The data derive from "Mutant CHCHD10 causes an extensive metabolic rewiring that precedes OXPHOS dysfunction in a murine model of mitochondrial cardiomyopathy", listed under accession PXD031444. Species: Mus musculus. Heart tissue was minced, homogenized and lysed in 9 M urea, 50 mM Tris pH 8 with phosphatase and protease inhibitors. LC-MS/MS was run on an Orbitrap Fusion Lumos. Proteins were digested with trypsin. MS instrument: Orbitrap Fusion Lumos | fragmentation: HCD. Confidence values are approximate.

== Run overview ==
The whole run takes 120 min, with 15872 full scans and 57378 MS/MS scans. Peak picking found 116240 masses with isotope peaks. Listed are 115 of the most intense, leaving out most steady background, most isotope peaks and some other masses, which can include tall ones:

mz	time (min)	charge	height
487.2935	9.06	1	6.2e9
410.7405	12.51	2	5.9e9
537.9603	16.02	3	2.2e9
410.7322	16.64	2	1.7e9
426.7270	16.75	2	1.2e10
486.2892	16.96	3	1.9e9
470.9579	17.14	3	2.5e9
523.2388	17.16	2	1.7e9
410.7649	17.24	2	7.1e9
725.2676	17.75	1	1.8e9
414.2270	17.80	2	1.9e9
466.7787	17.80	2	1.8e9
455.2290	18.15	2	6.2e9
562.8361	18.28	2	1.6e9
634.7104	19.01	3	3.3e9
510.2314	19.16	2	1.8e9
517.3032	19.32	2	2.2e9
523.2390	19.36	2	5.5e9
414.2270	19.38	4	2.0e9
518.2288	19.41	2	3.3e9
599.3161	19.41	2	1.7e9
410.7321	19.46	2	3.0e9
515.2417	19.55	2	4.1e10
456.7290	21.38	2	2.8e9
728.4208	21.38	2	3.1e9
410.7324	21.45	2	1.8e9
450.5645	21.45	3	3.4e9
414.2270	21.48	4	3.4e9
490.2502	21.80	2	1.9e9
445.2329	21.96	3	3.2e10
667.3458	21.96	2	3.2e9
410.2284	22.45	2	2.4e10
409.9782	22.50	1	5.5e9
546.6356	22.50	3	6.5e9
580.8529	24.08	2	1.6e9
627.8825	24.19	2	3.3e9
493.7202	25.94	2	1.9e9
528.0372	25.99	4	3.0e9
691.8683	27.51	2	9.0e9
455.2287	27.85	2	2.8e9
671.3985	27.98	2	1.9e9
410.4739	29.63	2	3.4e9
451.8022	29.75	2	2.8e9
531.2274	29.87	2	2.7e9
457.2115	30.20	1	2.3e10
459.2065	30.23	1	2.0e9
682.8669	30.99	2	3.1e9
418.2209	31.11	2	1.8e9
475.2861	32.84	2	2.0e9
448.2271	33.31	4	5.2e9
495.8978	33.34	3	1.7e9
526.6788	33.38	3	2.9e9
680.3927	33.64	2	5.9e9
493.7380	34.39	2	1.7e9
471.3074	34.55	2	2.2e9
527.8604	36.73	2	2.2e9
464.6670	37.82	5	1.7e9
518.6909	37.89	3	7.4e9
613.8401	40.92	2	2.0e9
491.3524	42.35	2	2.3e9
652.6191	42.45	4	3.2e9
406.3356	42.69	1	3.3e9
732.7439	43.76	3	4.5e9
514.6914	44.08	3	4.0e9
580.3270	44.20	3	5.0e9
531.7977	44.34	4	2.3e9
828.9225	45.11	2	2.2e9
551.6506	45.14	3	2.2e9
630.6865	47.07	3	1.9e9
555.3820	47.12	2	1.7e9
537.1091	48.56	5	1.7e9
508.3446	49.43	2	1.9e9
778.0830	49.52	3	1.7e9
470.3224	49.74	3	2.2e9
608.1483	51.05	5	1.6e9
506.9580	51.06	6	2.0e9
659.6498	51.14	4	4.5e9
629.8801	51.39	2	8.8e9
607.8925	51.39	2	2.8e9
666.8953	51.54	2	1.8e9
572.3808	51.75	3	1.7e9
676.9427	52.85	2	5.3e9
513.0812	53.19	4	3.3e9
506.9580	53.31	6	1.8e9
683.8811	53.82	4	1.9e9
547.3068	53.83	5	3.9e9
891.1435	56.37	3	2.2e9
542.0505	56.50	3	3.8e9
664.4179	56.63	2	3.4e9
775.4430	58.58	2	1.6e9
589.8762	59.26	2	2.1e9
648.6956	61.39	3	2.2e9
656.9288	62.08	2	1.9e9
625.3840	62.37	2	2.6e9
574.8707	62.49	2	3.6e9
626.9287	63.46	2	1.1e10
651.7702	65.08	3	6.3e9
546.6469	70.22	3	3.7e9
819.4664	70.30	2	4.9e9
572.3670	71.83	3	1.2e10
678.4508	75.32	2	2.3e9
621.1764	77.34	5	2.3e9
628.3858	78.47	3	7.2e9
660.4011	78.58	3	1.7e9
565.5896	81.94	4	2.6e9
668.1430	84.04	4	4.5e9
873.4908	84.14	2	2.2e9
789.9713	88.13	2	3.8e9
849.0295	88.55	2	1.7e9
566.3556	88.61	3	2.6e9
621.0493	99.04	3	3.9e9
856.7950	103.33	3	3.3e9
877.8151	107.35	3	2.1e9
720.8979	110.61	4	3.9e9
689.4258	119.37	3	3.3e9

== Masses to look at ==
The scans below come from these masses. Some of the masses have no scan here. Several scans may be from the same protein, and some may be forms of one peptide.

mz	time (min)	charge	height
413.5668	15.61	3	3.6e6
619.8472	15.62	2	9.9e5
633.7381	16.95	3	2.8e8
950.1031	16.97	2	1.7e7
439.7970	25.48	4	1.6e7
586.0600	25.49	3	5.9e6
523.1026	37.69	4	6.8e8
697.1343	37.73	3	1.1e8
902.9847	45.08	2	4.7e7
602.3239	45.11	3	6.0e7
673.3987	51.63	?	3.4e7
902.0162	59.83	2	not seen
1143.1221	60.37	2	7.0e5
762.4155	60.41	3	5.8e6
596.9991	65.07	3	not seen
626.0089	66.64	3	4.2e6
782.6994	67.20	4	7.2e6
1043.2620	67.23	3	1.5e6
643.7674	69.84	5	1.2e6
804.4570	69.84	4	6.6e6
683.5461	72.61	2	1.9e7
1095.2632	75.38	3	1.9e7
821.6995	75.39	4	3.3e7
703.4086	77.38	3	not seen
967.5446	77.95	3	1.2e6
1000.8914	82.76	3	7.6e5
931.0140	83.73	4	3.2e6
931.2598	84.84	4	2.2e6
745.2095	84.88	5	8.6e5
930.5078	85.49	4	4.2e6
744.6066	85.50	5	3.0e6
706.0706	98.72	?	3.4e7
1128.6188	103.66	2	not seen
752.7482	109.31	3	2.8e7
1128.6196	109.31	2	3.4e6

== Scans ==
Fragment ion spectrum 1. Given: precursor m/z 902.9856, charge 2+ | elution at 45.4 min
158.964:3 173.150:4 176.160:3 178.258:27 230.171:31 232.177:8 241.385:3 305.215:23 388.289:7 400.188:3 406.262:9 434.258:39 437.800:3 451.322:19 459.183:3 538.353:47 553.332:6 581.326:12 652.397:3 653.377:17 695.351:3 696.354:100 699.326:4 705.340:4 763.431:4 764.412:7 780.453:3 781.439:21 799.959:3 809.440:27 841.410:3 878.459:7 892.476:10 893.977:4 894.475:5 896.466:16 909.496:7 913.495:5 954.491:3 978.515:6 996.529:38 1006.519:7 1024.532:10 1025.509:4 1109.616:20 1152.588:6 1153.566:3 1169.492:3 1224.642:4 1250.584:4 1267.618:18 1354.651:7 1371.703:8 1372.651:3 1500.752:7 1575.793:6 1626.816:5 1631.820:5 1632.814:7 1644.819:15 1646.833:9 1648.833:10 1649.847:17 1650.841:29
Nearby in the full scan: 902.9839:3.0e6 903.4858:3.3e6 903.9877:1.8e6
Best candidate: (tmtpro)-EFDISQQN(deam)SK(tmtpro)
Posterior probability: 99%
Peak labels:
| m/z | ion |
|---|---|
| 451.322 | y(1) |
| 538.353 | y(2) |
| 653.377 | y(3) |
| 781.439 | y(4) |
| 909.496 | y(5) |
| 996.529 | y(6) |
| 1109.616 | y(7) |
| 1224.642 | y(8) |
| 1371.703 | y(9) |
| 434.258 | b(1) |
| 581.326 | b(2) |
| 696.354 | b(3) |
| 809.440 | b(4) |
| 896.466 | b(5) |
| 1024.532 | b(6) |
| 1152.588 | b(7) |
| 1267.618 | b(8) |
| 1354.651 | b(9) |
| 763.431 | y(4)-H2O |
| 764.412 | y(4)-NH3 |
| 892.476 | y(5)-NH3 |
| 978.515 | y(6)-H2O |
| 878.459 | b(5)-H2O |
| 1006.519 | b(6)-H2O |
| 1250.584 | b(8)-NH3 |
| 406.262 | a(1) |
| 553.332 | a(2) |
| 893.977 | prec-H2O^2 |
| 894.475 | prec-NH3^2 |
| 459.183 | int SQQN(deam) |
| 305.215 | intact tag |

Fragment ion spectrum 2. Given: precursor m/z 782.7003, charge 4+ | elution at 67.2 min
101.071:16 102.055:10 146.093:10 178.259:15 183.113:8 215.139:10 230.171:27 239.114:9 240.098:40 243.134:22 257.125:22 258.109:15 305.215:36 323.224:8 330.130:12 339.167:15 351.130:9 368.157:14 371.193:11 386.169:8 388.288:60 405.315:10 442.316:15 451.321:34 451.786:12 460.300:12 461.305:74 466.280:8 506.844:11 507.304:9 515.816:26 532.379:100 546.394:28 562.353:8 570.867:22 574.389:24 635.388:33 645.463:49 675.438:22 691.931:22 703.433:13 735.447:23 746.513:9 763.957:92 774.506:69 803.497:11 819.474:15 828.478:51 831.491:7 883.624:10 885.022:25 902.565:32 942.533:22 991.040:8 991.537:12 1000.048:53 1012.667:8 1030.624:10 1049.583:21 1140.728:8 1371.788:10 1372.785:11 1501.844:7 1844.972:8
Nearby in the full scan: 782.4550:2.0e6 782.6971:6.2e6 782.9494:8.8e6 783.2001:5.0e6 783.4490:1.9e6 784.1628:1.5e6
Best candidate: VK(tmtpro)LEQQVDDLEGSLEQEK(tmtpro)K(tmtpro)
Posterior probability: 99%
Peak labels:
| m/z | ion |
|---|---|
| 451.321 | y(1) |
| 883.624 | y(2) |
| 442.316 | y(2)^2 |
| 1012.667 | y(3) |
| 1140.728 | y(4) |
| 570.867 | y(4)^2 |
| 635.388 | y(5)^2 |
| 691.931 | y(6)^2 |
| 735.447 | y(7)^2 |
| 763.957 | y(8)^2 |
| 828.478 | y(9)^2 |
| 885.022 | y(10)^2 |
| 942.533 | y(11)^2 |
| 1000.048 | y(12)^2 |
| 1049.583 | y(13)^2 |
| 532.379 | b(2) |
| 645.463 | b(3) |
| 774.506 | b(4) |
| 902.565 | b(5) |
| 451.786 | b(5)^2 |
| 1030.624 | b(6) |
| 515.816 | b(6)^2 |
| 562.353 | y(4)-NH3^2 |
| 819.474 | y(9)-H2O^2 |
| 991.040 | y(12)-H2O^2 |
| 991.537 | y(12)-NH3^2 |
| 507.304 | b(6)-NH3^2 |
| 746.513 | a(4) |
| 215.139 | int LE-CO |
| 240.098 | int EQ-H2O |
| 243.134 | int LE |
| 257.125 | int QQ |
| 258.109 | int EQ |
| 330.130 | int VDD |
| 368.157 | int EQQ-H2O |
| 371.193 | int LEQ |
| 386.169 | int EQQ |
| 546.394 | int K(tmtpro)L |
| 675.438 | int K(tmtpro)LE |
| 803.497 | int K(tmtpro)LEQ |
| 101.071 | Imm-Q |
| 102.055 | Imm-E |
| 305.215 | intact tag |

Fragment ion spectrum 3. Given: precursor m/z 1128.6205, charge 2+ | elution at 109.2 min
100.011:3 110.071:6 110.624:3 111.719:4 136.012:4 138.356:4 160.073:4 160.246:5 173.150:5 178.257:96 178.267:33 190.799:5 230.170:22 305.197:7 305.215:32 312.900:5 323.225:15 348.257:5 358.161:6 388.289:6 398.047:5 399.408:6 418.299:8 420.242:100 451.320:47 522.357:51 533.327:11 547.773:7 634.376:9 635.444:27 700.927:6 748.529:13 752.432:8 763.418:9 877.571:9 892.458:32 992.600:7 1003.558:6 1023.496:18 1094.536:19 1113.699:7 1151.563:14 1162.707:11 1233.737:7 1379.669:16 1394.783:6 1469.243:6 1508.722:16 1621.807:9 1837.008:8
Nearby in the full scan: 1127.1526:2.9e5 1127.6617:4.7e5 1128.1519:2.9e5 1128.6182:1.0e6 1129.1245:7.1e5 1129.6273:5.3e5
Best candidate: (tmtpro)-N(deam)LTEEMAGLDEIIAK(tmtpro)
Posterior probability: 99%
Peak labels:
| m/z | ion |
|---|---|
| 451.320 | y(1) |
| 522.357 | y(2) |
| 635.444 | y(3) |
| 748.529 | y(4) |
| 877.571 | y(5) |
| 992.600 | y(6) |
| 1162.707 | y(8) |
| 1233.737 | y(9) |
| 1837.008 | y(14) |
| 420.242 | b(1) |
| 533.327 | b(2) |
| 634.376 | b(3) |
| 763.418 | b(4) |
| 892.458 | b(5) |
| 1023.496 | b(6) |
| 1094.536 | b(7) |
| 1151.563 | b(8) |
| 1379.669 | b(10) |
| 1508.722 | b(11) |
| 1621.807 | b(12) |
| 358.161 | int LDE |
| 305.215 | intact tag |

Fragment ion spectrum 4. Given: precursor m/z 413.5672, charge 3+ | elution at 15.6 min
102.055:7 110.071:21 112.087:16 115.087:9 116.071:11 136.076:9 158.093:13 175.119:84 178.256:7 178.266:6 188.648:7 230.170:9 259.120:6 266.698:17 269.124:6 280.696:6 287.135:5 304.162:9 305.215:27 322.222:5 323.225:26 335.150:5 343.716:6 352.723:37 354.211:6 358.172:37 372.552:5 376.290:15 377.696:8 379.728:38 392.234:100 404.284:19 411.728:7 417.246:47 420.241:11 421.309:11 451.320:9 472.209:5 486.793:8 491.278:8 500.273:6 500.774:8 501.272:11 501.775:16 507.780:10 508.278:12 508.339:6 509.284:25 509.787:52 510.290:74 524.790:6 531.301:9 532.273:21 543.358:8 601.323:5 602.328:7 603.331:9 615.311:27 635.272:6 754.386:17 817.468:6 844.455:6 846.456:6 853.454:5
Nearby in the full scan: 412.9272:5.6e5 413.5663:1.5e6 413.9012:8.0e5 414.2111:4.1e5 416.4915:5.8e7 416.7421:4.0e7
Best candidate: (tmtpro)-VRM(ox)DLER
Posterior probability: 99%
Peak labels:
| m/z | ion |
|---|---|
| 175.119 | y(1) |
| 304.162 | y(2) |
| 417.246 | y(3) |
| 532.273 | y(4) |
| 404.284 | b(1) |
| 280.696 | b(2)^2 |
| 354.211 | b(3)^2 |
| 411.728 | b(4)^2 |
| 158.093 | y(1)-NH3 |
| 287.135 | y(2)-NH3 |
| 615.311 | y(5)-CH4SO |
| 543.358 | b(2)-NH3 |
| 376.290 | a(1) |
| 392.234 | prec-CH4SO^3 |
| 102.055 | Imm-E |
| 112.087 | Imm-R-NH3 |
| 305.215 | intact tag |

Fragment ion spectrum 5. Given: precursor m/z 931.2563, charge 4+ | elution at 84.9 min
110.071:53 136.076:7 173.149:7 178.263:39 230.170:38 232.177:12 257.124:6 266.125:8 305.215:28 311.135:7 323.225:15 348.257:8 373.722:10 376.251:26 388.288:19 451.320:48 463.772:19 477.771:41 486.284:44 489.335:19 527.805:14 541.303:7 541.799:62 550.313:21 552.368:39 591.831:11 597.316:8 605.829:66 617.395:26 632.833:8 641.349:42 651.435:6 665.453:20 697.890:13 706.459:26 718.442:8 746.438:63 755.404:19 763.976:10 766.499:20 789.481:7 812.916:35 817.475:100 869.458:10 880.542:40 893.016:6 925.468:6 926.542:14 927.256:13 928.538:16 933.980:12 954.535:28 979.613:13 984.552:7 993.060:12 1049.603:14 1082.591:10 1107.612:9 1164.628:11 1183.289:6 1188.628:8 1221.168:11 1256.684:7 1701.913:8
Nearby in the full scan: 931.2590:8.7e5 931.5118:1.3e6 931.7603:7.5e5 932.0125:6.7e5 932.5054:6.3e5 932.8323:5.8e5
Best candidate: (tmtpro)-ALQEAHQQALDDLQ(deam)AEEDK(tmtpro)VNTLTK(tmtpro)
Posterior probability: 99%
Peak labels:
| m/z | ion |
|---|---|
| 451.320 | y(1) |
| 552.368 | y(2) |
| 665.453 | y(3) |
| 766.499 | y(4) |
| 880.542 | y(5) |
| 979.613 | y(6) |
| 706.459 | y(7)^2 |
| 763.976 | y(8)^2 |
| 893.016 | y(10)^2 |
| 928.538 | y(11)^2 |
| 993.060 | y(12)^2 |
| 1049.603 | y(13)^2 |
| 1164.628 | y(15)^2 |
| 1221.168 | y(16)^2 |
| 1256.684 | y(17)^2 |
| 376.251 | b(1) |
| 489.335 | b(2) |
| 617.395 | b(3) |
| 746.438 | b(4) |
| 817.475 | b(5) |
| 954.535 | b(6) |
| 477.771 | b(6)^2 |
| 1082.591 | b(7) |
| 541.799 | b(7)^2 |
| 605.829 | b(8)^2 |
| 641.349 | b(9)^2 |
| 697.890 | b(10)^2 |
| 755.404 | b(11)^2 |
| 812.916 | b(12)^2 |
| 869.458 | b(13)^2 |
| 933.980 | b(14)^2 |
| 984.552 | y(12)-NH3^2 |
| 597.316 | b(8)-NH3^2 |
| 632.833 | b(9)-NH3^2 |
| 925.468 | b(14)-NH3^2 |
| 348.257 | a(1) |
| 718.442 | a(4) |
| 789.481 | a(5) |
| 926.542 | a(6) |
| 257.124 | int QQ |
| 266.125 | int HQ |
| 110.071 | Imm-H |
| 305.215 | intact tag |

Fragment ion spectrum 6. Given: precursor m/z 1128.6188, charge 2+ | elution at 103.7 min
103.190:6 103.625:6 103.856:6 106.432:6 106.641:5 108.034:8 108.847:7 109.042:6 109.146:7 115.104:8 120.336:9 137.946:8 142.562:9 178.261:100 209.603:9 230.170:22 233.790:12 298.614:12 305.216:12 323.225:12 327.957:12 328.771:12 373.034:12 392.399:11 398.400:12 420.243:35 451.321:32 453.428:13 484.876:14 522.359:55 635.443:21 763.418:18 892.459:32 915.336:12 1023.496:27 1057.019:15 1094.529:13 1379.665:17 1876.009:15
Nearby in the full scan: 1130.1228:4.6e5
The same precursor as scan 3, but 6 min earlier. Shared peaks include scan 3's b(4), b(5), b(6), b(7), b(10), y(1), y(2) and y(3).
Best candidate: (tmtpro)-N(deam)LTEEMAGLDEIIAK(tmtpro)
Posterior probability: 99%
Peak labels:
| m/z | ion |
|---|---|
| 451.321 | y(1) |
| 522.359 | y(2) |
| 635.443 | y(3) |
| 420.243 | b(1) |
| 763.418 | b(4) |
| 892.459 | b(5) |
| 1023.496 | b(6) |
| 1094.529 | b(7) |
| 1379.665 | b(10) |
| 305.216 | intact tag |

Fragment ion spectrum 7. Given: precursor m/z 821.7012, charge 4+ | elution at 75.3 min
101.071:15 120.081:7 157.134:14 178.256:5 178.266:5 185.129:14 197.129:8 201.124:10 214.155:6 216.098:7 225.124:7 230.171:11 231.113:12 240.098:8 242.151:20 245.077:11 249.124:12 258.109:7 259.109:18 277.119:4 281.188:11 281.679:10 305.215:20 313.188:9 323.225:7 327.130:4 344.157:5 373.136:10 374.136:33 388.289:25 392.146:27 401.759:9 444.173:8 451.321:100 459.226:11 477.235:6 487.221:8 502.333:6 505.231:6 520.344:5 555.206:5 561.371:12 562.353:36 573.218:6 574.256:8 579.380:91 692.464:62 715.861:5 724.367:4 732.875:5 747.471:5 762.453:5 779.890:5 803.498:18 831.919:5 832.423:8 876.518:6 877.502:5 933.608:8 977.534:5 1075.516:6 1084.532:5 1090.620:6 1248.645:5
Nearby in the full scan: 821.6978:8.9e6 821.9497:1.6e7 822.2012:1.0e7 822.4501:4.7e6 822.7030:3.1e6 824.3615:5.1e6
Best candidate: EFDISQQNSK(tmtpro)IEDEQALALQLQK(tmtpro)
Posterior probability: 90%
Peak labels:
| m/z | ion |
|---|---|
| 451.321 | y(1) |
| 579.380 | y(2) |
| 692.464 | y(3) |
| 933.608 | y(5) |
| 277.119 | b(2) |
| 392.146 | b(3) |
| 505.231 | b(4) |
| 561.371 | y(2)-H2O |
| 562.353 | y(2)-NH3 |
| 281.679 | y(2)-NH3^2 |
| 803.498 | y(4)-NH3 |
| 259.109 | b(2)-H2O |
| 374.136 | b(3)-H2O |
| 487.221 | b(4)-H2O |
| 574.256 | b(5)-H2O |
| 732.875 | b(10)-NH3^2 |
| 1075.516 | b(16)-NH3^2 |
| 249.124 | a(2) |
| 477.235 | a(4) |
| 157.134 | int AL-CO |
| 185.129 | int AL |
| 201.124 | int IS |
| 214.155 | int LQ-CO |
| 216.098 | int SQ |
| 240.098 | int EQ-H2O |
| 242.151 | int LQ |
| 245.077 | int ED |
| 258.109 | int EQ |
| 313.188 | int QAL |
| 344.157 | int SQQ |
| 373.136 | int DEQ |
| 444.173 | int DEQA |
| 502.333 | int SK(tmtpro)-H2O |
| 520.344 | int SK(tmtpro) |
| 747.471 | int NSK(tmtpro)I |
| 101.071 | Imm-Q |
| 120.081 | Imm-F |
| 305.215 | intact tag |

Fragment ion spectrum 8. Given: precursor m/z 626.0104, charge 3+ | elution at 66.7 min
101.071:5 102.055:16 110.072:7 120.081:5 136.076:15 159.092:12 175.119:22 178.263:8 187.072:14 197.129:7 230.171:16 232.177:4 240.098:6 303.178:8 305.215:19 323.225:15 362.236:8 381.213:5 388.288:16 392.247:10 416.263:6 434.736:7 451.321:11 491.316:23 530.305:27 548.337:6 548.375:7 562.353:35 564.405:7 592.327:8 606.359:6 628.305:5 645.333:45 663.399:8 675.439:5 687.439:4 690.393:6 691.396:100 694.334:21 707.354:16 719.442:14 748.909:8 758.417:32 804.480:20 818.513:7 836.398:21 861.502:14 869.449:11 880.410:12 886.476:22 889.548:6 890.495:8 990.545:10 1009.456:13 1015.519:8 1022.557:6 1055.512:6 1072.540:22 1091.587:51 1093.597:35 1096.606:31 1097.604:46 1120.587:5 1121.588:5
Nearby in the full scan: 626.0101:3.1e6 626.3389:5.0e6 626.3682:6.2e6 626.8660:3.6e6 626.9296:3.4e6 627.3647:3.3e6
Best candidate: (tmtpro)-SVAELGEQIDNLQR
Posterior probability: 99%
Peak labels:
| m/z | ion |
|---|---|
| 175.119 | y(1) |
| 303.178 | y(2) |
| 416.263 | y(3) |
| 530.305 | y(4) |
| 645.333 | y(5) |
| 758.417 | y(6) |
| 886.476 | y(7) |
| 1015.519 | y(8) |
| 1072.540 | y(9) |
| 392.247 | b(1) |
| 491.316 | b(2) |
| 562.353 | b(3) |
| 691.396 | b(4) |
| 804.480 | b(5) |
| 861.502 | b(6) |
| 990.545 | b(7) |
| 628.305 | y(5)-NH3 |
| 869.449 | y(7)-NH3 |
| 434.736 | y(7)-H2O^2 |
| 1055.512 | y(9)-NH3 |
| 663.399 | a(4) |
| 187.072 | int GE |
| 101.071 | Imm-Q |
| 102.055 | Imm-E |
| 305.215 | intact tag |

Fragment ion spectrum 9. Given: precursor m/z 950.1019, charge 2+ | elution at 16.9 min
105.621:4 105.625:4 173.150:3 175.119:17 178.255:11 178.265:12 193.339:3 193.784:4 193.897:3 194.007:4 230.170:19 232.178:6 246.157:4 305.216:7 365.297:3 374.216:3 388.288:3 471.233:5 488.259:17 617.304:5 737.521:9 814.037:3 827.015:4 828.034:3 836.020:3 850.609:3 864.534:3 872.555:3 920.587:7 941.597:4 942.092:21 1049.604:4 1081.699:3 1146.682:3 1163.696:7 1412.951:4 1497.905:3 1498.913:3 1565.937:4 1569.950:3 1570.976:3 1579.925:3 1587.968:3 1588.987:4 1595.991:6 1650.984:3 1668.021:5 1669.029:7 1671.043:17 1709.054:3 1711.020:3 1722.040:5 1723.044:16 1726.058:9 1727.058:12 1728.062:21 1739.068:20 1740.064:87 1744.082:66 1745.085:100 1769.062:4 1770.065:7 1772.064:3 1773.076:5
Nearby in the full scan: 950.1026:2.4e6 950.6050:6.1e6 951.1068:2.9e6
Best candidate: (tmtpro)-K(tmtpro)LK(tmtpro)ENQAR
Posterior probability: 90%
Peak labels:
| m/z | ion |
|---|---|
| 175.119 | y(1) |
| 246.157 | y(2) |
| 374.216 | y(3) |
| 488.259 | y(4) |
| 617.304 | y(5) |
| 1049.604 | y(6) |
| 737.521 | b(1) |
| 850.609 | b(2) |
| 471.233 | y(4)-NH3 |
| 941.597 | prec-NH3^2 |
| 305.216 | intact tag |

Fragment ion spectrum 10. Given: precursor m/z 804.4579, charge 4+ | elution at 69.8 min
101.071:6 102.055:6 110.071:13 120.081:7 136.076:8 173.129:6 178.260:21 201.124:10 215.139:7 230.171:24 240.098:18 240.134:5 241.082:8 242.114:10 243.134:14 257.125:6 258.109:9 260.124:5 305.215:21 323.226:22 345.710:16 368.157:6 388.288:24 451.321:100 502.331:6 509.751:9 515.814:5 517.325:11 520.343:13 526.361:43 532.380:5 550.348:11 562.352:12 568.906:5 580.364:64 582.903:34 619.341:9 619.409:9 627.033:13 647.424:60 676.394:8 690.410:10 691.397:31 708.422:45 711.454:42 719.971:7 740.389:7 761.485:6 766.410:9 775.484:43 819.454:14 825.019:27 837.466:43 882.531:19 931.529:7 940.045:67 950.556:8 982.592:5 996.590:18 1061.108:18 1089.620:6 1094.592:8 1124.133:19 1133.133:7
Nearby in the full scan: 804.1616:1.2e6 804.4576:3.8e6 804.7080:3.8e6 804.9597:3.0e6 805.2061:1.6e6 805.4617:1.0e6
Best candidate: SK(tmtpro)VK(tmtpro)LEQQVDDLEGSLEQEK(tmtpro)
Posterior probability: 98%
Peak labels:
| m/z | ion |
|---|---|
| 451.321 | y(1) |
| 580.364 | y(2) |
| 708.422 | y(3) |
| 837.466 | y(4) |
| 950.556 | y(5) |
| 520.343 | b(2) |
| 619.409 | b(3) |
| 526.361 | b(4)^2 |
| 582.903 | b(5)^2 |
| 647.424 | b(6)^2 |
| 711.454 | b(7)^2 |
| 775.484 | b(8)^2 |
| 517.325 | b(8)^3 |
| 825.019 | b(9)^2 |
| 550.348 | b(9)^3 |
| 882.531 | b(10)^2 |
| 940.045 | b(11)^2 |
| 627.033 | b(11)^3 |
| 996.590 | b(12)^2 |
| 1061.108 | b(13)^2 |
| 1089.620 | b(14)^2 |
| 1133.133 | b(15)^2 |
| 562.352 | y(2)-H2O |
| 690.410 | y(3)-H2O |
| 691.397 | y(3)-NH3 |
| 345.710 | y(3)-H2O^2 |
| 819.454 | y(4)-H2O |
| 502.331 | b(2)-H2O |
| 931.529 | b(11)-NH3^2 |
| 1124.133 | b(15)-H2O^2 |
| 173.129 | int SL-CO |
| 201.124 | int SL |
| 215.139 | int LE-CO |
| 240.098 | int EQ-H2O |
| 243.134 | int LE |
| 257.125 | int QQ |
| 258.109 | int EQ |
| 532.380 | int K(tmtpro)V |
| 101.071 | Imm-Q |
| 102.055 | Imm-E |
| 305.215 | intact tag |

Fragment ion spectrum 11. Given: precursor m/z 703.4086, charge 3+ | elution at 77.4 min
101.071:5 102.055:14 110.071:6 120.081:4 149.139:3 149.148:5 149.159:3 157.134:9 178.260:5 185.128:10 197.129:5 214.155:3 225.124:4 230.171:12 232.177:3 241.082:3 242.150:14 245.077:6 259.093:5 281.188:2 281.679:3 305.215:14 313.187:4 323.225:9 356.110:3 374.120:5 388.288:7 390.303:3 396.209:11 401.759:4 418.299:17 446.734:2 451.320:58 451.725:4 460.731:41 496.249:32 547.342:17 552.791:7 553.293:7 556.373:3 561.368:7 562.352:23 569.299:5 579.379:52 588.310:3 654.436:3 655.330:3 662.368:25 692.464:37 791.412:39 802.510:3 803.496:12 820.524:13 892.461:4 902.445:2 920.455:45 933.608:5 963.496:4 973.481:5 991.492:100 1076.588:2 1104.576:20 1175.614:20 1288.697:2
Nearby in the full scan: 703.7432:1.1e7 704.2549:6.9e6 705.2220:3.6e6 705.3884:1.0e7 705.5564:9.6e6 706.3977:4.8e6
Against scan 7, this peptide measures about 1175.57 Da lighter. Shared peaks include that scan's y(1), y(2), y(3) and y(5).
Best candidate: (tmtpro)-IEDEQ(deam)ALALQLQK(tmtpro)
Posterior probability: 99%
Peak labels:
| m/z | ion |
|---|---|
| 451.320 | y(1) |
| 579.379 | y(2) |
| 692.464 | y(3) |
| 820.524 | y(4) |
| 933.608 | y(5) |
| 418.299 | b(1) |
| 547.342 | b(2) |
| 662.368 | b(3) |
| 791.412 | b(4) |
| 920.455 | b(5) |
| 991.492 | b(6) |
| 1104.576 | b(7) |
| 1175.614 | b(8) |
| 1288.697 | b(9) |
| 561.368 | y(2)-H2O |
| 562.352 | y(2)-NH3 |
| 281.679 | y(2)-NH3^2 |
| 802.510 | y(4)-H2O |
| 803.496 | y(4)-NH3 |
| 902.445 | b(5)-H2O |
| 973.481 | b(6)-H2O |
| 390.303 | a(1) |
| 892.461 | a(5) |
| 963.496 | a(6) |
| 1076.588 | a(7) |
| 157.134 | int AL-CO |
| 185.128 | int AL |
| 214.155 | int LQ-CO |
| 241.082 | int EQ(deam)-H2O |
| 242.150 | int LQ |
| 245.077 | int ED |
| 259.093 | int EQ(deam) |
| 313.187 | int ALQ |
| 356.110 | int EDE-H2O |
| 374.120 | int EDE |
| 101.071 | Imm-Q |
| 102.055 | Imm-E |
| 305.215 | intact tag |

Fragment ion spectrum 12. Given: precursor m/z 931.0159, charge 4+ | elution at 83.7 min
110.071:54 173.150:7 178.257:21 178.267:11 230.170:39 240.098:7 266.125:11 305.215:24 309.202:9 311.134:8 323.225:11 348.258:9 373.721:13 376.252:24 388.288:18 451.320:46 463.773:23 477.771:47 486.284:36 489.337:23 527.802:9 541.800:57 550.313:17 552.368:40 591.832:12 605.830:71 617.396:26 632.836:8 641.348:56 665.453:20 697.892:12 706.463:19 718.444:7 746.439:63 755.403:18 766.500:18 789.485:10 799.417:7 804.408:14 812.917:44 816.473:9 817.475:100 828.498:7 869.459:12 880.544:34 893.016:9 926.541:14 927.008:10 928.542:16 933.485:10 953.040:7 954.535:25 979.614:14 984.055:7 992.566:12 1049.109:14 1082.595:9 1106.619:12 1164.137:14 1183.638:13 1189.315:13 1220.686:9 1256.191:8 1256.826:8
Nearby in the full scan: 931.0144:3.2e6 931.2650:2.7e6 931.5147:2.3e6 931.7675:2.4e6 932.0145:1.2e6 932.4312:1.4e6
Against scan 5, this peptide measures about 0.96 Da lighter. The peaks in common include that scan's y(2), y(3), y(4), y(5), y(6), y(7)^2, y(10)^2 and y(11)^2. Moved by the same mass, divided by the ion's charge: that scan's b(14)^2 to 933.485, y(12)^2 to 992.566, y(13)^2 to 1049.109, y(15)^2 to 1164.137, y(16)^2 to 1220.686.
Best candidate: (tmtpro)-ALQEAHQQALDDLQAEEDK(tmtpro)VNTLTK(tmtpro)
Posterior probability: 99%
Peak labels:
| m/z | ion |
|---|---|
| 451.320 | y(1) |
| 552.368 | y(2) |
| 665.453 | y(3) |
| 766.500 | y(4) |
| 880.544 | y(5) |
| 979.614 | y(6) |
| 706.463 | y(7)^2 |
| 828.498 | y(9)^2 |
| 893.016 | y(10)^2 |
| 928.542 | y(11)^2 |
| 992.566 | y(12)^2 |
| 1049.109 | y(13)^2 |
| 1106.619 | y(14)^2 |
| 1164.137 | y(15)^2 |
| 1220.686 | y(16)^2 |
| 1256.191 | y(17)^2 |
| 376.252 | b(1) |
| 489.337 | b(2) |
| 617.396 | b(3) |
| 746.439 | b(4) |
| 817.475 | b(5) |
| 954.535 | b(6) |
| 477.771 | b(6)^2 |
| 1082.595 | b(7) |
| 541.800 | b(7)^2 |
| 605.830 | b(8)^2 |
| 641.348 | b(9)^2 |
| 697.892 | b(10)^2 |
| 755.403 | b(11)^2 |
| 812.917 | b(12)^2 |
| 869.459 | b(13)^2 |
| 933.485 | b(14)^2 |
| 984.055 | y(12)-NH3^2 |
| 632.836 | b(9)-NH3^2 |
| 804.408 | b(12)-NH3^2 |
| 348.258 | a(1) |
| 718.444 | a(4) |
| 789.485 | a(5) |
| 926.541 | a(6) |
| 266.125 | int HQ |
| 110.071 | Imm-H |
| 305.215 | intact tag |

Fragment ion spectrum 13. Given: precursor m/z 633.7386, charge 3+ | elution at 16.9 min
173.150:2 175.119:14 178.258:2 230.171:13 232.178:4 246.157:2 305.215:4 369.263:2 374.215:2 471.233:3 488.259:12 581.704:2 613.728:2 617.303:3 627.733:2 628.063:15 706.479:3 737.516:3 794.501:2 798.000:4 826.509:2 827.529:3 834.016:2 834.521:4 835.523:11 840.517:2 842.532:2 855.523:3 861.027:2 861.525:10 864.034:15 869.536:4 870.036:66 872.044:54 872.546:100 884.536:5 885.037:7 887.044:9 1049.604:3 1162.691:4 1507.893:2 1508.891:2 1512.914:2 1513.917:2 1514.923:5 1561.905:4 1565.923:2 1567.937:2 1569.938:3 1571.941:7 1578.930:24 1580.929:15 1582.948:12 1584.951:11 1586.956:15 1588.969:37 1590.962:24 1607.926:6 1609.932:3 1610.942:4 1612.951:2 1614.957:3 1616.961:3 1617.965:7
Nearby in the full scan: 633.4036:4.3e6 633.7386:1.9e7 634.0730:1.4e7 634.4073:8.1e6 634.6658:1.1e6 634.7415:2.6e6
Same neutral mass as scan 9, in a different charge state and at about the same time. Shared peaks include scan 9's b(1), y(1), y(2), y(3), y(4), y(5) and y(6).
Best candidate: (tmtpro)-K(tmtpro)LK(tmtpro)ENQAR
Posterior probability: 90%
Peak labels:
| m/z | ion |
|---|---|
| 175.119 | y(1) |
| 246.157 | y(2) |
| 374.215 | y(3) |
| 488.259 | y(4) |
| 617.303 | y(5) |
| 1049.604 | y(6) |
| 1162.691 | y(7) |
| 737.516 | b(1) |
| 369.263 | b(1)^2 |
| 706.479 | b(4)^2 |
| 827.529 | b(6)^2 |
| 471.233 | y(4)-NH3 |
| 627.733 | prec-H2O^3 |
| 628.063 | prec-NH3^3 |
| 305.215 | intact tag |

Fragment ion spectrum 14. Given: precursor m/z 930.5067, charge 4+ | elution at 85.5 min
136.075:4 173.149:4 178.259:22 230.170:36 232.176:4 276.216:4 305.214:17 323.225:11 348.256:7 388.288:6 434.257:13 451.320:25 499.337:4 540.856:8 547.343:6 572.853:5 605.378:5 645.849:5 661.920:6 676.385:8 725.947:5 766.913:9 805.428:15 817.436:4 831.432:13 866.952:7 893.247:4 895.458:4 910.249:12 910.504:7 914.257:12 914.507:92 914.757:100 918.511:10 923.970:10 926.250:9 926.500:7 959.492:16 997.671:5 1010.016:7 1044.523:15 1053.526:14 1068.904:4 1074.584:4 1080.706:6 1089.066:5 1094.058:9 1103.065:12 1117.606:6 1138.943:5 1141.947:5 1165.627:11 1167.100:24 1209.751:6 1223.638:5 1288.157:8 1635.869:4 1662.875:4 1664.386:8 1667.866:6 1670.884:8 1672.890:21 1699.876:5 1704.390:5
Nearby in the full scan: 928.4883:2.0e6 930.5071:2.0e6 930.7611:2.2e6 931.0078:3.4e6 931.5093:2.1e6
Best candidate: (tmtpro)-ELEEISERLEEAGGATSVQIEM(ox)NK(tmtpro)K(tmtpro)
Posterior probability: 99%
Peak labels:
| m/z | ion |
|---|---|
| 451.320 | y(1) |
| 997.671 | y(3) |
| 499.337 | y(3)^2 |
| 572.853 | y(4)^2 |
| 434.257 | b(1) |
| 547.343 | b(2) |
| 676.385 | b(3) |
| 805.428 | b(4) |
| 918.511 | b(5) |
| 645.849 | b(8)^2 |
| 766.913 | b(10)^2 |
| 831.432 | b(11)^2 |
| 866.952 | b(12)^2 |
| 895.458 | b(13)^2 |
| 923.970 | b(14)^2 |
| 959.492 | b(15)^2 |
| 1010.016 | b(16)^2 |
| 1053.526 | b(17)^2 |
| 1103.065 | b(18)^2 |
| 1167.100 | b(19)^2 |
| 1223.638 | b(20)^2 |
| 1288.157 | b(21)^2 |
| 1080.706 | y(4)-CH4SO |
| 540.856 | y(4)-CH4SO^2 |
| 1209.751 | y(5)-CH4SO |
| 1044.523 | b(17)-H2O^2 |
| 1094.058 | b(18)-H2O^2 |
| 914.507 | prec-CH4SO^4 |
| 926.250 | prec-NH3^4 |
| 305.214 | intact tag |
| 914.757 | prec-CH4SO^4 13C |
| 926.500 | prec-NH3^4 13C |

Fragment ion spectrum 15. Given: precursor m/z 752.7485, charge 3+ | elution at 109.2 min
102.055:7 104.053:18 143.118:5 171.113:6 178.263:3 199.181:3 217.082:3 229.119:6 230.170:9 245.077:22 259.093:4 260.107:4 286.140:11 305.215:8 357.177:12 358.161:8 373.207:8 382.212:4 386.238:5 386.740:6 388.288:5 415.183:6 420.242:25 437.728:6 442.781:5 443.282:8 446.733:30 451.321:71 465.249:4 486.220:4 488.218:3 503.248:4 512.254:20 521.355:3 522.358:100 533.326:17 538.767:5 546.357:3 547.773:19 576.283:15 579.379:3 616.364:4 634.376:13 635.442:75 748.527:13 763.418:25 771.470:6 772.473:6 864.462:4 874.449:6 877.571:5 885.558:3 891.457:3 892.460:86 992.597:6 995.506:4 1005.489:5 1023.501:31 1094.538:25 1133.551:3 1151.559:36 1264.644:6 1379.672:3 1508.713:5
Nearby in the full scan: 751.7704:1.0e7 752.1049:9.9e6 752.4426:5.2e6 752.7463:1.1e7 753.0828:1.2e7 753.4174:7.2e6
Same neutral mass as scan 6, at another charge, but 6 min later. The peaks in common include scan 6's b(4), b(5), b(6), b(7), b(10), y(1), y(2) and y(3).
Best candidate: (tmtpro)-N(deam)LTEEMAGLDEIIAK(tmtpro)
Posterior probability: 99%
Peak labels:
| m/z | ion |
|---|---|
| 451.321 | y(1) |
| 522.358 | y(2) |
| 635.442 | y(3) |
| 748.527 | y(4) |
| 877.571 | y(5) |
| 992.597 | y(6) |
| 420.242 | b(1) |
| 533.326 | b(2) |
| 634.376 | b(3) |
| 763.418 | b(4) |
| 892.460 | b(5) |
| 1023.501 | b(6) |
| 1094.538 | b(7) |
| 1151.559 | b(8) |
| 1264.644 | b(9) |
| 1379.672 | b(10) |
| 1508.713 | b(11) |
| 616.364 | b(3)-H2O |
| 874.449 | b(5)-H2O |
| 1005.489 | b(6)-H2O |
| 1133.551 | b(8)-H2O |
| 864.462 | a(5) |
| 995.506 | a(6) |
| 143.118 | int GL-CO |
| 171.113 | int GL |
| 217.082 | int DE-CO |
| 229.119 | int LD |
| 245.077 | int DE |
| 259.093 | int EE |
| 260.107 | int MAG |
| 286.140 | int GLD |
| 357.177 | int AGLD |
| 358.161 | int LDE |
| 415.183 | int GLDE |
| 102.055 | Imm-E |
| 104.053 | Imm-M |
| 305.215 | intact tag |

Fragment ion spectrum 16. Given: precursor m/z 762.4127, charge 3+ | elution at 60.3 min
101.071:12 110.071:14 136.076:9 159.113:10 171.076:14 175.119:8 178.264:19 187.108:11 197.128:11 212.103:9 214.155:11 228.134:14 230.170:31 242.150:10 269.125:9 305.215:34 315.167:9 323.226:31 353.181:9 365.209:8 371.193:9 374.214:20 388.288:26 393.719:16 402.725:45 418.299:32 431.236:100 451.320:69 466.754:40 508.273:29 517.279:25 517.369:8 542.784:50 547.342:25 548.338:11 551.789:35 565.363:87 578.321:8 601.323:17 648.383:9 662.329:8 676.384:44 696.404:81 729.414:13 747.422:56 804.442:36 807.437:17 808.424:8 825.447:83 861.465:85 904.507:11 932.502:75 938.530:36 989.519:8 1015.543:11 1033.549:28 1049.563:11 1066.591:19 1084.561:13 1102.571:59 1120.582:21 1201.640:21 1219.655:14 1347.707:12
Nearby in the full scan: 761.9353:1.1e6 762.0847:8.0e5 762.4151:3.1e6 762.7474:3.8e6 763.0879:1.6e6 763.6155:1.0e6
Best candidate: (tmtpro)-LEEAGGATSVQIEMNK(tmtpro)
Posterior probability: 90%
Peak labels:
| m/z | ion |
|---|---|
| 451.320 | y(1) |
| 565.363 | y(2) |
| 696.404 | y(3) |
| 825.447 | y(4) |
| 938.530 | y(5) |
| 1066.591 | y(6) |
| 418.299 | b(1) |
| 547.342 | b(2) |
| 676.384 | b(3) |
| 747.422 | b(4) |
| 804.442 | b(5) |
| 861.465 | b(6) |
| 932.502 | b(7) |
| 1033.549 | b(8) |
| 1120.582 | b(9) |
| 1219.655 | b(10) |
| 1347.707 | b(11) |
| 548.338 | y(2)-NH3 |
| 807.437 | y(4)-H2O |
| 808.424 | y(4)-NH3 |
| 1049.563 | y(6)-NH3 |
| 729.414 | b(4)-H2O |
| 1015.543 | b(8)-H2O |
| 1102.571 | b(9)-H2O |
| 1201.640 | b(10)-H2O |
| 904.507 | a(7) |
| 159.113 | int SV-CO |
| 187.108 | int SV |
| 214.155 | int QI-CO |
| 228.134 | int VQ |
| 242.150 | int QI |
| 315.167 | int SVQ |
| 353.181 | int QIE-H2O |
| 371.193 | int QIE |
| 101.071 | Imm-Q |
| 305.215 | intact tag |

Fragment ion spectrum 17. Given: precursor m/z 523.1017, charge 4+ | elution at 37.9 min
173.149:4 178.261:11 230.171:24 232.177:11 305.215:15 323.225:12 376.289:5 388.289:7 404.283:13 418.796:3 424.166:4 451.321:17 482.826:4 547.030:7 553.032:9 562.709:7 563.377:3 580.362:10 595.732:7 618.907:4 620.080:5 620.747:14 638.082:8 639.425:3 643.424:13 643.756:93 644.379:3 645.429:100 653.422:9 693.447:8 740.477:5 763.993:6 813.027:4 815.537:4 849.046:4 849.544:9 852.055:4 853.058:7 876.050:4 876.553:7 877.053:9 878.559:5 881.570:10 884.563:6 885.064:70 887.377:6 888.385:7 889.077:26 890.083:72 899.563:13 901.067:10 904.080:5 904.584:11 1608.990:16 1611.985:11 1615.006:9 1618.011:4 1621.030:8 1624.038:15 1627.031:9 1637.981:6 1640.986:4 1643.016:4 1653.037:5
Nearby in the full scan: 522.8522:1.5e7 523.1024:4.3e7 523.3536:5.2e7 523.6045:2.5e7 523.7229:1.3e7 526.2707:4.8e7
Best candidate: (tmtpro)-VK(tmtpro)QK(tmtpro)LEK(tmtpro)
Posterior probability: 90%
Peak labels:
| m/z | ion |
|---|---|
| 451.321 | y(1) |
| 580.362 | y(2) |
| 693.447 | y(3) |
| 563.377 | y(4)^2 |
| 562.709 | y(6)^3 |
| 404.283 | b(1) |
| 418.796 | b(2)^2 |
| 482.826 | b(3)^2 |
| 547.030 | b(6)^3 |
| 376.289 | a(1) |
| 305.215 | intact tag |

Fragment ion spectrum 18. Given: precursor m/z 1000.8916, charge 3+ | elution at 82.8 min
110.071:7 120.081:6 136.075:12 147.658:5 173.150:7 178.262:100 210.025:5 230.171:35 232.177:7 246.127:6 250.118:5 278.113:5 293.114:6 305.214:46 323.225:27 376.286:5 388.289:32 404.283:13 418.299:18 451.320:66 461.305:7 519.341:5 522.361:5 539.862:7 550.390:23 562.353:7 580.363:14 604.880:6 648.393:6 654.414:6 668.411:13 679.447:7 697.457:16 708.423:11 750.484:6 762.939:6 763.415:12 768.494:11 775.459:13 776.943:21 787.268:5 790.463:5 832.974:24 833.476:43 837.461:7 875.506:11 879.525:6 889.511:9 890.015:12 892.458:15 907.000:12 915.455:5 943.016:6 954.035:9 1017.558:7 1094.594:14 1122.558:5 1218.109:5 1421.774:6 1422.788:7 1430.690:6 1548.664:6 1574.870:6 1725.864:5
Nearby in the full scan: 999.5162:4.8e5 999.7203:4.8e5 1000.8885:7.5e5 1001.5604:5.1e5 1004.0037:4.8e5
Against scan 10, the neutral mass is about 214.15 Da lighter. The peaks in common include that scan's y(1), y(2), y(3) and y(4). Shifted by that mass, divided by the ion's charge: scan 10's b(8)^2 to 668.411 (b(6)^2 here), b(10)^2 to 775.459 (b(8)^2 here), b(11)^2 to 832.974 (b(9)^2 here), b(12)^2 to 889.511 (b(10)^2 here), b(13)^2 to 954.035 (b(11)^2 here).
Best candidate: (tmtpro)-VK(tmtpro)LEQQ(deam)VDDLEGSLEQEK(tmtpro)
Posterior probability: 60%
Other contenders: (tmtpro)-VK(tmtpro)LEQ(deam)QVDDLEGSLEQEK(tmtpro) - 40%
Peak labels, assuming the first:
| m/z | ion |
|---|---|
| 451.320 | y(1) |
| 580.363 | y(2) |
| 708.423 | y(3) |
| 837.461 | y(4) |
| 1094.594 | y(7) |
| 404.283 | b(1) |
| 539.862 | b(4)^2 |
| 668.411 | b(6)^2 |
| 775.459 | b(8)^2 |
| 832.974 | b(9)^2 |
| 889.511 | b(10)^2 |
| 954.035 | b(11)^2 |
| 562.353 | y(2)-H2O |
| 1017.558 | b(13)-NH3^2 |
| 376.286 | a(1) |
| 305.214 | intact tag |
| 833.476 | b(9)^2 13C |
| 890.015 | b(10)^2 13C |

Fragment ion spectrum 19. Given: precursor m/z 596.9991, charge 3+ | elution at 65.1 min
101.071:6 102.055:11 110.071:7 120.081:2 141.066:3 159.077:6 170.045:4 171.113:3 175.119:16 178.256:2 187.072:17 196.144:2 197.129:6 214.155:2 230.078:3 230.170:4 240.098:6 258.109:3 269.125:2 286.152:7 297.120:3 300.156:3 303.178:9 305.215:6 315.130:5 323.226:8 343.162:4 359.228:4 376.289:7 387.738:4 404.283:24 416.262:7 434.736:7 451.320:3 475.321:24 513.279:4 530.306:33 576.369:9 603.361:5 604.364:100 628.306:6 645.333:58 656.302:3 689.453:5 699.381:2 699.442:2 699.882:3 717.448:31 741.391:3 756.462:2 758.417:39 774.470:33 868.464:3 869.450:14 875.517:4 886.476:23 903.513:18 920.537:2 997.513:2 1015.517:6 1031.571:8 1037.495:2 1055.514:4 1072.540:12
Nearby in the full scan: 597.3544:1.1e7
Against scan 8, this peptide measures about 87.03 Da lighter. Recurring here: scan 8's y(2), y(3), y(4), y(5), y(6), y(7), y(8) and y(9). Shifted by that mass: scan 8's b(2) to 404.283 (b(1) here), b(3) to 475.321 (b(2) here), b(4) to 604.364 (b(3) here), b(5) to 717.448 (b(4) here), b(6) to 774.470 (b(5) here).
Best candidate: (tmtpro)-VAELGEQIDNLQR
Posterior probability: 99%
Peak labels:
| m/z | ion |
|---|---|
| 175.119 | y(1) |
| 303.178 | y(2) |
| 416.262 | y(3) |
| 530.306 | y(4) |
| 645.333 | y(5) |
| 758.417 | y(6) |
| 886.476 | y(7) |
| 1015.517 | y(8) |
| 1072.540 | y(9) |
| 404.283 | b(1) |
| 475.321 | b(2) |
| 604.364 | b(3) |
| 717.448 | b(4) |
| 774.470 | b(5) |
| 903.513 | b(6) |
| 1031.571 | b(7) |
| 286.152 | y(2)-NH3 |
| 513.279 | y(4)-NH3 |
| 628.306 | y(5)-NH3 |
| 741.391 | y(6)-NH3 |
| 868.464 | y(7)-H2O |
| 869.450 | y(7)-NH3 |
| 434.736 | y(7)-H2O^2 |
| 997.513 | y(8)-H2O |
| 1055.514 | y(9)-NH3 |
| 699.442 | b(4)-H2O |
| 756.462 | b(5)-H2O |
| 376.289 | a(1) |
| 576.369 | a(3) |
| 689.453 | a(4) |
| 875.517 | a(6) |
| 159.077 | int GE-CO |
| 171.113 | int LG |
| 187.072 | int GE |
| 230.078 | int DN |
| 240.098 | int EQ-H2O |
| 258.109 | int EQ |
| 297.120 | int GEQ-H2O |
| 300.156 | int ELG |
| 315.130 | int GEQ |
| 343.162 | int IDN |
| 101.071 | Imm-Q |
| 102.055 | Imm-E |
| 305.215 | intact tag |

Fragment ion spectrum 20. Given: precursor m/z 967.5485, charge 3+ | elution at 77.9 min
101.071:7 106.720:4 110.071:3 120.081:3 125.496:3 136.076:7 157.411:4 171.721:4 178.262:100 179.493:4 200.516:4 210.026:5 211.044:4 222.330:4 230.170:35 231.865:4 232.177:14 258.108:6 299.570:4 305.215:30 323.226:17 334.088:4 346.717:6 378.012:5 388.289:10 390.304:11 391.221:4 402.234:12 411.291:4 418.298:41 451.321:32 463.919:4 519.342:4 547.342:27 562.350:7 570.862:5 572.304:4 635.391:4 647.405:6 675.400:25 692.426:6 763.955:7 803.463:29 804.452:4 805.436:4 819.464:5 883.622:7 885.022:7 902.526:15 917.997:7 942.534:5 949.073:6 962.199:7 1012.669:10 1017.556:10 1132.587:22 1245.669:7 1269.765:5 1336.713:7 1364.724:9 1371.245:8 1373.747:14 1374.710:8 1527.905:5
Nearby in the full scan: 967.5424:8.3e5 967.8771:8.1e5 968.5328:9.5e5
Compared with scan 2, this peptide measures about 227.15 Da lighter. Shared peaks include scan 2's y(1), y(2), y(3), y(4)^2, y(5)^2, y(8)^2, y(10)^2 and y(11)^2. Moved by the same mass: scan 2's b(5) to 675.400 (b(3) here), b(6) to 803.463 (b(4) here).
Best candidate: (tmtpro)-LEQQVDDLEGSLEQEK(tmtpro)K(tmtpro)
Posterior probability: 90%
Peak labels:
| m/z | ion |
|---|---|
| 451.321 | y(1) |
| 883.622 | y(2) |
| 1012.669 | y(3) |
| 570.862 | y(4)^2 |
| 1269.765 | y(5) |
| 635.391 | y(5)^2 |
| 763.955 | y(8)^2 |
| 885.022 | y(10)^2 |
| 942.534 | y(11)^2 |
| 418.298 | b(1) |
| 547.342 | b(2) |
| 675.400 | b(3) |
| 803.463 | b(4) |
| 902.526 | b(5) |
| 1017.556 | b(6) |
| 1132.587 | b(7) |
| 1245.669 | b(8) |
| 1374.710 | b(9) |
| 562.350 | y(4)-NH3^2 |
| 819.464 | y(9)-H2O^2 |
| 390.304 | a(1) |
| 519.342 | a(2) |
| 647.405 | a(3) |
| 258.108 | int EQ |
| 101.071 | Imm-Q |
| 305.215 | intact tag |

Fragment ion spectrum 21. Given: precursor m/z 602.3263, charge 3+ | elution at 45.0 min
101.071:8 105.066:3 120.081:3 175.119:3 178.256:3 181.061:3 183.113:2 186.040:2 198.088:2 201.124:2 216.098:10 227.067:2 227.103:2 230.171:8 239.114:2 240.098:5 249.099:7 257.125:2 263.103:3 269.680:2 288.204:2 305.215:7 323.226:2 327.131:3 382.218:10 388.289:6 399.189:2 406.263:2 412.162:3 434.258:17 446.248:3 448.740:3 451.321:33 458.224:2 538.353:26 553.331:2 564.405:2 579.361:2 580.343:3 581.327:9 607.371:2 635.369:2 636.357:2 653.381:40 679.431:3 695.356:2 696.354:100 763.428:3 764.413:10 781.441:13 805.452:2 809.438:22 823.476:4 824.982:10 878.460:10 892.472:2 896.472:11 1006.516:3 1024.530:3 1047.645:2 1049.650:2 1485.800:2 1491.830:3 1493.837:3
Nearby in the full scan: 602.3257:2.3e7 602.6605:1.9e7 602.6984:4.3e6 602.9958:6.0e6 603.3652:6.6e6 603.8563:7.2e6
The same neutral mass as scan 1, in a different charge state and at about the same time. Recurring here: that scan's b(3), b(4), b(5), b(6), y(1), y(2), y(3) and y(4).
Best candidate: (tmtpro)-EFDISQQN(deam)SK(tmtpro)
Posterior probability: 99%
Peak labels:
| m/z | ion |
|---|---|
| 451.321 | y(1) |
| 538.353 | y(2) |
| 269.680 | y(2)^2 |
| 653.381 | y(3) |
| 781.441 | y(4) |
| 434.258 | b(1) |
| 581.327 | b(2) |
| 696.354 | b(3) |
| 809.438 | b(4) |
| 896.472 | b(5) |
| 1024.530 | b(6) |
| 635.369 | y(3)-H2O |
| 636.357 | y(3)-NH3 |
| 763.428 | y(4)-H2O |
| 764.413 | y(4)-NH3 |
| 382.218 | y(4)-H2O^2 |
| 892.472 | y(5)-NH3 |
| 446.248 | y(5)-H2O^2 |
| 878.460 | b(5)-H2O |
| 1006.516 | b(6)-H2O |
| 406.263 | a(1) |
| 553.331 | a(2) |
| 183.113 | int IS-H2O |
| 198.088 | int SQ-H2O |
| 201.124 | int IS |
| 216.098 | int SQ |
| 257.125 | int QQ |
| 263.103 | int FD |
| 101.071 | Imm-Q |
| 120.081 | Imm-F |
| 305.215 | intact tag |

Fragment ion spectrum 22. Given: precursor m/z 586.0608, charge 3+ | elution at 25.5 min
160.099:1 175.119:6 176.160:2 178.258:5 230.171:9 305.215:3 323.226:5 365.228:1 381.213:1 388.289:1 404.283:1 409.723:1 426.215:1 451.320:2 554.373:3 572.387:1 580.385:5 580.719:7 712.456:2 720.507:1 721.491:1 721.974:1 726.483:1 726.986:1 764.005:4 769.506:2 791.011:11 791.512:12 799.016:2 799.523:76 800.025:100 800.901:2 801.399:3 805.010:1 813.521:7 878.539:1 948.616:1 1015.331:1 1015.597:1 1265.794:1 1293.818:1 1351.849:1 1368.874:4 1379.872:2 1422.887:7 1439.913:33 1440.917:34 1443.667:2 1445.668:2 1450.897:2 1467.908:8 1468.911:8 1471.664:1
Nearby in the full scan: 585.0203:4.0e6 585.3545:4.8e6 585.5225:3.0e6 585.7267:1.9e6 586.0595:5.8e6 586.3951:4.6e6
Best candidate: (tmtpro)-AK(tmtpro)VEK(tmtpro)LR
Posterior probability: 90%
Peak labels:
| m/z | ion |
|---|---|
| 175.119 | y(1) |
| 720.507 | y(3) |
| 948.616 | y(5) |
| 791.512 | b(2)-NH3 |
| 726.483 | b(5)-NH3^2 |
| 580.385 | prec-NH3^3 |
| 305.215 | intact tag |
| 580.719 | prec-NH3^3 13C |
| 726.986 | b(5)-NH3^2 13C |

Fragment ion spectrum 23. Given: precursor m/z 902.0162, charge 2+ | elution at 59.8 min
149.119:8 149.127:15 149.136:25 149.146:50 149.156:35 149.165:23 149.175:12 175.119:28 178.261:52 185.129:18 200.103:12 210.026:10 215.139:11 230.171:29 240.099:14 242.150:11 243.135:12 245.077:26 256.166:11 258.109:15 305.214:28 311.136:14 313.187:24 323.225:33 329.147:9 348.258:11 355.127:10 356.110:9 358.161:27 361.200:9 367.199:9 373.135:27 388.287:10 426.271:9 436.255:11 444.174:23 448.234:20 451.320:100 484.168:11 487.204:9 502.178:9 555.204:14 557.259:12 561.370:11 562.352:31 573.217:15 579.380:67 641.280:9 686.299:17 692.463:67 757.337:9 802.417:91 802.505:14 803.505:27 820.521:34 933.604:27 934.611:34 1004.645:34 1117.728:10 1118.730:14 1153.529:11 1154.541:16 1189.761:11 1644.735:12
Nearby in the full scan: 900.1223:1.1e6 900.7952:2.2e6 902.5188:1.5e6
Relative to scan 11, this peptide measures about 305.19 Da lighter. Recurring here: scan 11's y(1), y(2), y(3), y(4) and y(5). Moved by the same mass: that scan's b(6) to 686.299.
Best candidate: IEDEQALALQLQK(tmtpro)
Posterior probability: 99%
Peak labels:
| m/z | ion |
|---|---|
| 451.320 | y(1) |
| 579.380 | y(2) |
| 692.463 | y(3) |
| 820.521 | y(4) |
| 933.604 | y(5) |
| 1004.645 | y(6) |
| 1117.728 | y(7) |
| 243.135 | b(2) |
| 358.161 | b(3) |
| 487.204 | b(4) |
| 686.299 | b(6) |
| 561.370 | y(2)-H2O |
| 562.352 | y(2)-NH3 |
| 802.505 | y(4)-H2O |
| 215.139 | a(2) |
| 256.166 | int ALA |
| 311.136 | int EQA-H2O |
| 313.187 | int QAL |
| 329.147 | int EQA |
| 355.127 | int DEQ-H2O |
| 373.135 | int DEQ |
| 426.271 | int LALQ |
| 444.174 | int DEQA |
| 502.178 | int EDEQ |
| 305.214 | intact tag |

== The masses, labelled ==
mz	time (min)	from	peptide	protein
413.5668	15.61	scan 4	(tmtpro)-VRM(ox)DLER	Myh6 (or a close relative)
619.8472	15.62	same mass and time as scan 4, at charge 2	(tmtpro)-VRM(ox)DLER	Myh6 (or a close relative)
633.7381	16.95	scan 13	(tmtpro)-K(tmtpro)LK(tmtpro)ENQAR	Myh6
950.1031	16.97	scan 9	(tmtpro)-K(tmtpro)LK(tmtpro)ENQAR	Myh6
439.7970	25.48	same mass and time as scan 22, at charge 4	(tmtpro)-AK(tmtpro)VEK(tmtpro)LR	Myh6 (or a close relative)
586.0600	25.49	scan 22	(tmtpro)-AK(tmtpro)VEK(tmtpro)LR	Myh6 (or a close relative)
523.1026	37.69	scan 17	(tmtpro)-VK(tmtpro)QK(tmtpro)LEK(tmtpro)	Myh6 (or a close relative)
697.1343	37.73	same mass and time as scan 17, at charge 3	(tmtpro)-VK(tmtpro)QK(tmtpro)LEK(tmtpro)	Myh6 (or a close relative)
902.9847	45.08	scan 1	(tmtpro)-EFDISQQN(deam)SK(tmtpro)	Myh6
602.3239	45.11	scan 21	(tmtpro)-EFDISQQN(deam)SK(tmtpro)	Myh6
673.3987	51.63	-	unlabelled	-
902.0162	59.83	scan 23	IEDEQALALQLQK(tmtpro)	Myh6
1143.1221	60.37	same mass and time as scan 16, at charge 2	(tmtpro)-LEEAGGATSVQIEMNK(tmtpro)	Myh6 (or a close relative)
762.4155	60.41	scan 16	(tmtpro)-LEEAGGATSVQIEMNK(tmtpro)	Myh6 (or a close relative)
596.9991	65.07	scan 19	(tmtpro)-VAELGEQIDNLQR	Myh6 (or a close relative)
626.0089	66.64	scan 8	(tmtpro)-SVAELGEQIDNLQR	Myh6 (or a close relative)
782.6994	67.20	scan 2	VK(tmtpro)LEQQVDDLEGSLEQEK(tmtpro)K(tmtpro)	Myh6 (or a close relative)
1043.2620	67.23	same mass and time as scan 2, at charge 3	VK(tmtpro)LEQQVDDLEGSLEQEK(tmtpro)K(tmtpro)	Myh6 (or a close relative)
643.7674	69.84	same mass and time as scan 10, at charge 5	SK(tmtpro)VK(tmtpro)LEQQVDDLEGSLEQEK(tmtpro)	Myh6
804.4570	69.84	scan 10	SK(tmtpro)VK(tmtpro)LEQQVDDLEGSLEQEK(tmtpro)	Myh6
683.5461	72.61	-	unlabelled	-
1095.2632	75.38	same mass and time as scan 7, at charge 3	EFDISQQNSK(tmtpro)IEDEQALALQLQK(tmtpro)	Myh6
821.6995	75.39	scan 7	EFDISQQNSK(tmtpro)IEDEQALALQLQK(tmtpro)	Myh6
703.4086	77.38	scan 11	(tmtpro)-IEDEQ(deam)ALALQLQK(tmtpro)	Myh6
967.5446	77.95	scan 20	(tmtpro)-LEQQVDDLEGSLEQEK(tmtpro)K(tmtpro)	Myh6 (or a close relative)
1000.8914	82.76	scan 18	(tmtpro)-VK(tmtpro)LEQQ(deam)VDDLEGSLEQEK(tmtpro) (site uncertain)	Myh6 (or a close relative)
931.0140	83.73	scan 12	(tmtpro)-ALQEAHQQALDDLQAEEDK(tmtpro)VNTLTK(tmtpro)	Myh6 (or a close relative)
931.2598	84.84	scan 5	(tmtpro)-ALQEAHQQALDDLQ(deam)AEEDK(tmtpro)VNTLTK(tmtpro)	Myh6 (or a close relative)
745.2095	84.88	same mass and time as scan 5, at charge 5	(tmtpro)-ALQEAHQQALDDLQ(deam)AEEDK(tmtpro)VNTLTK(tmtpro)	Myh6 (or a close relative)
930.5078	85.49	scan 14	(tmtpro)-ELEEISERLEEAGGATSVQIEM(ox)NK(tmtpro)K(tmtpro)	Myh6 (or a close relative)
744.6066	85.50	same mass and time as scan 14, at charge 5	(tmtpro)-ELEEISERLEEAGGATSVQIEM(ox)NK(tmtpro)K(tmtpro)	Myh6 (or a close relative)
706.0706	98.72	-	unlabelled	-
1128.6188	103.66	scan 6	(tmtpro)-N(deam)LTEEMAGLDEIIAK(tmtpro)	Myh6
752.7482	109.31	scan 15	(tmtpro)-N(deam)LTEEMAGLDEIIAK(tmtpro)	Myh6
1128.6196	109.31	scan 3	(tmtpro)-N(deam)LTEEMAGLDEIIAK(tmtpro)	Myh6

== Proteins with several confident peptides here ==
- Scans 1, 2, 3, 4, 5, 6, 7, 8, 9, 10, 11, 12, 13, 14, 15, 16, 17, 18, 19, 20, 21, 22 and 23: 17 peptides of Myosin-6 (Myh6, Q02566). These scans cover residues 979-993, 1000-1052, 1086-1116, 1132-1138, 1144-1168 and 1201-1221 of its 1938 residues. 11 of the peptides could also come from a close relative.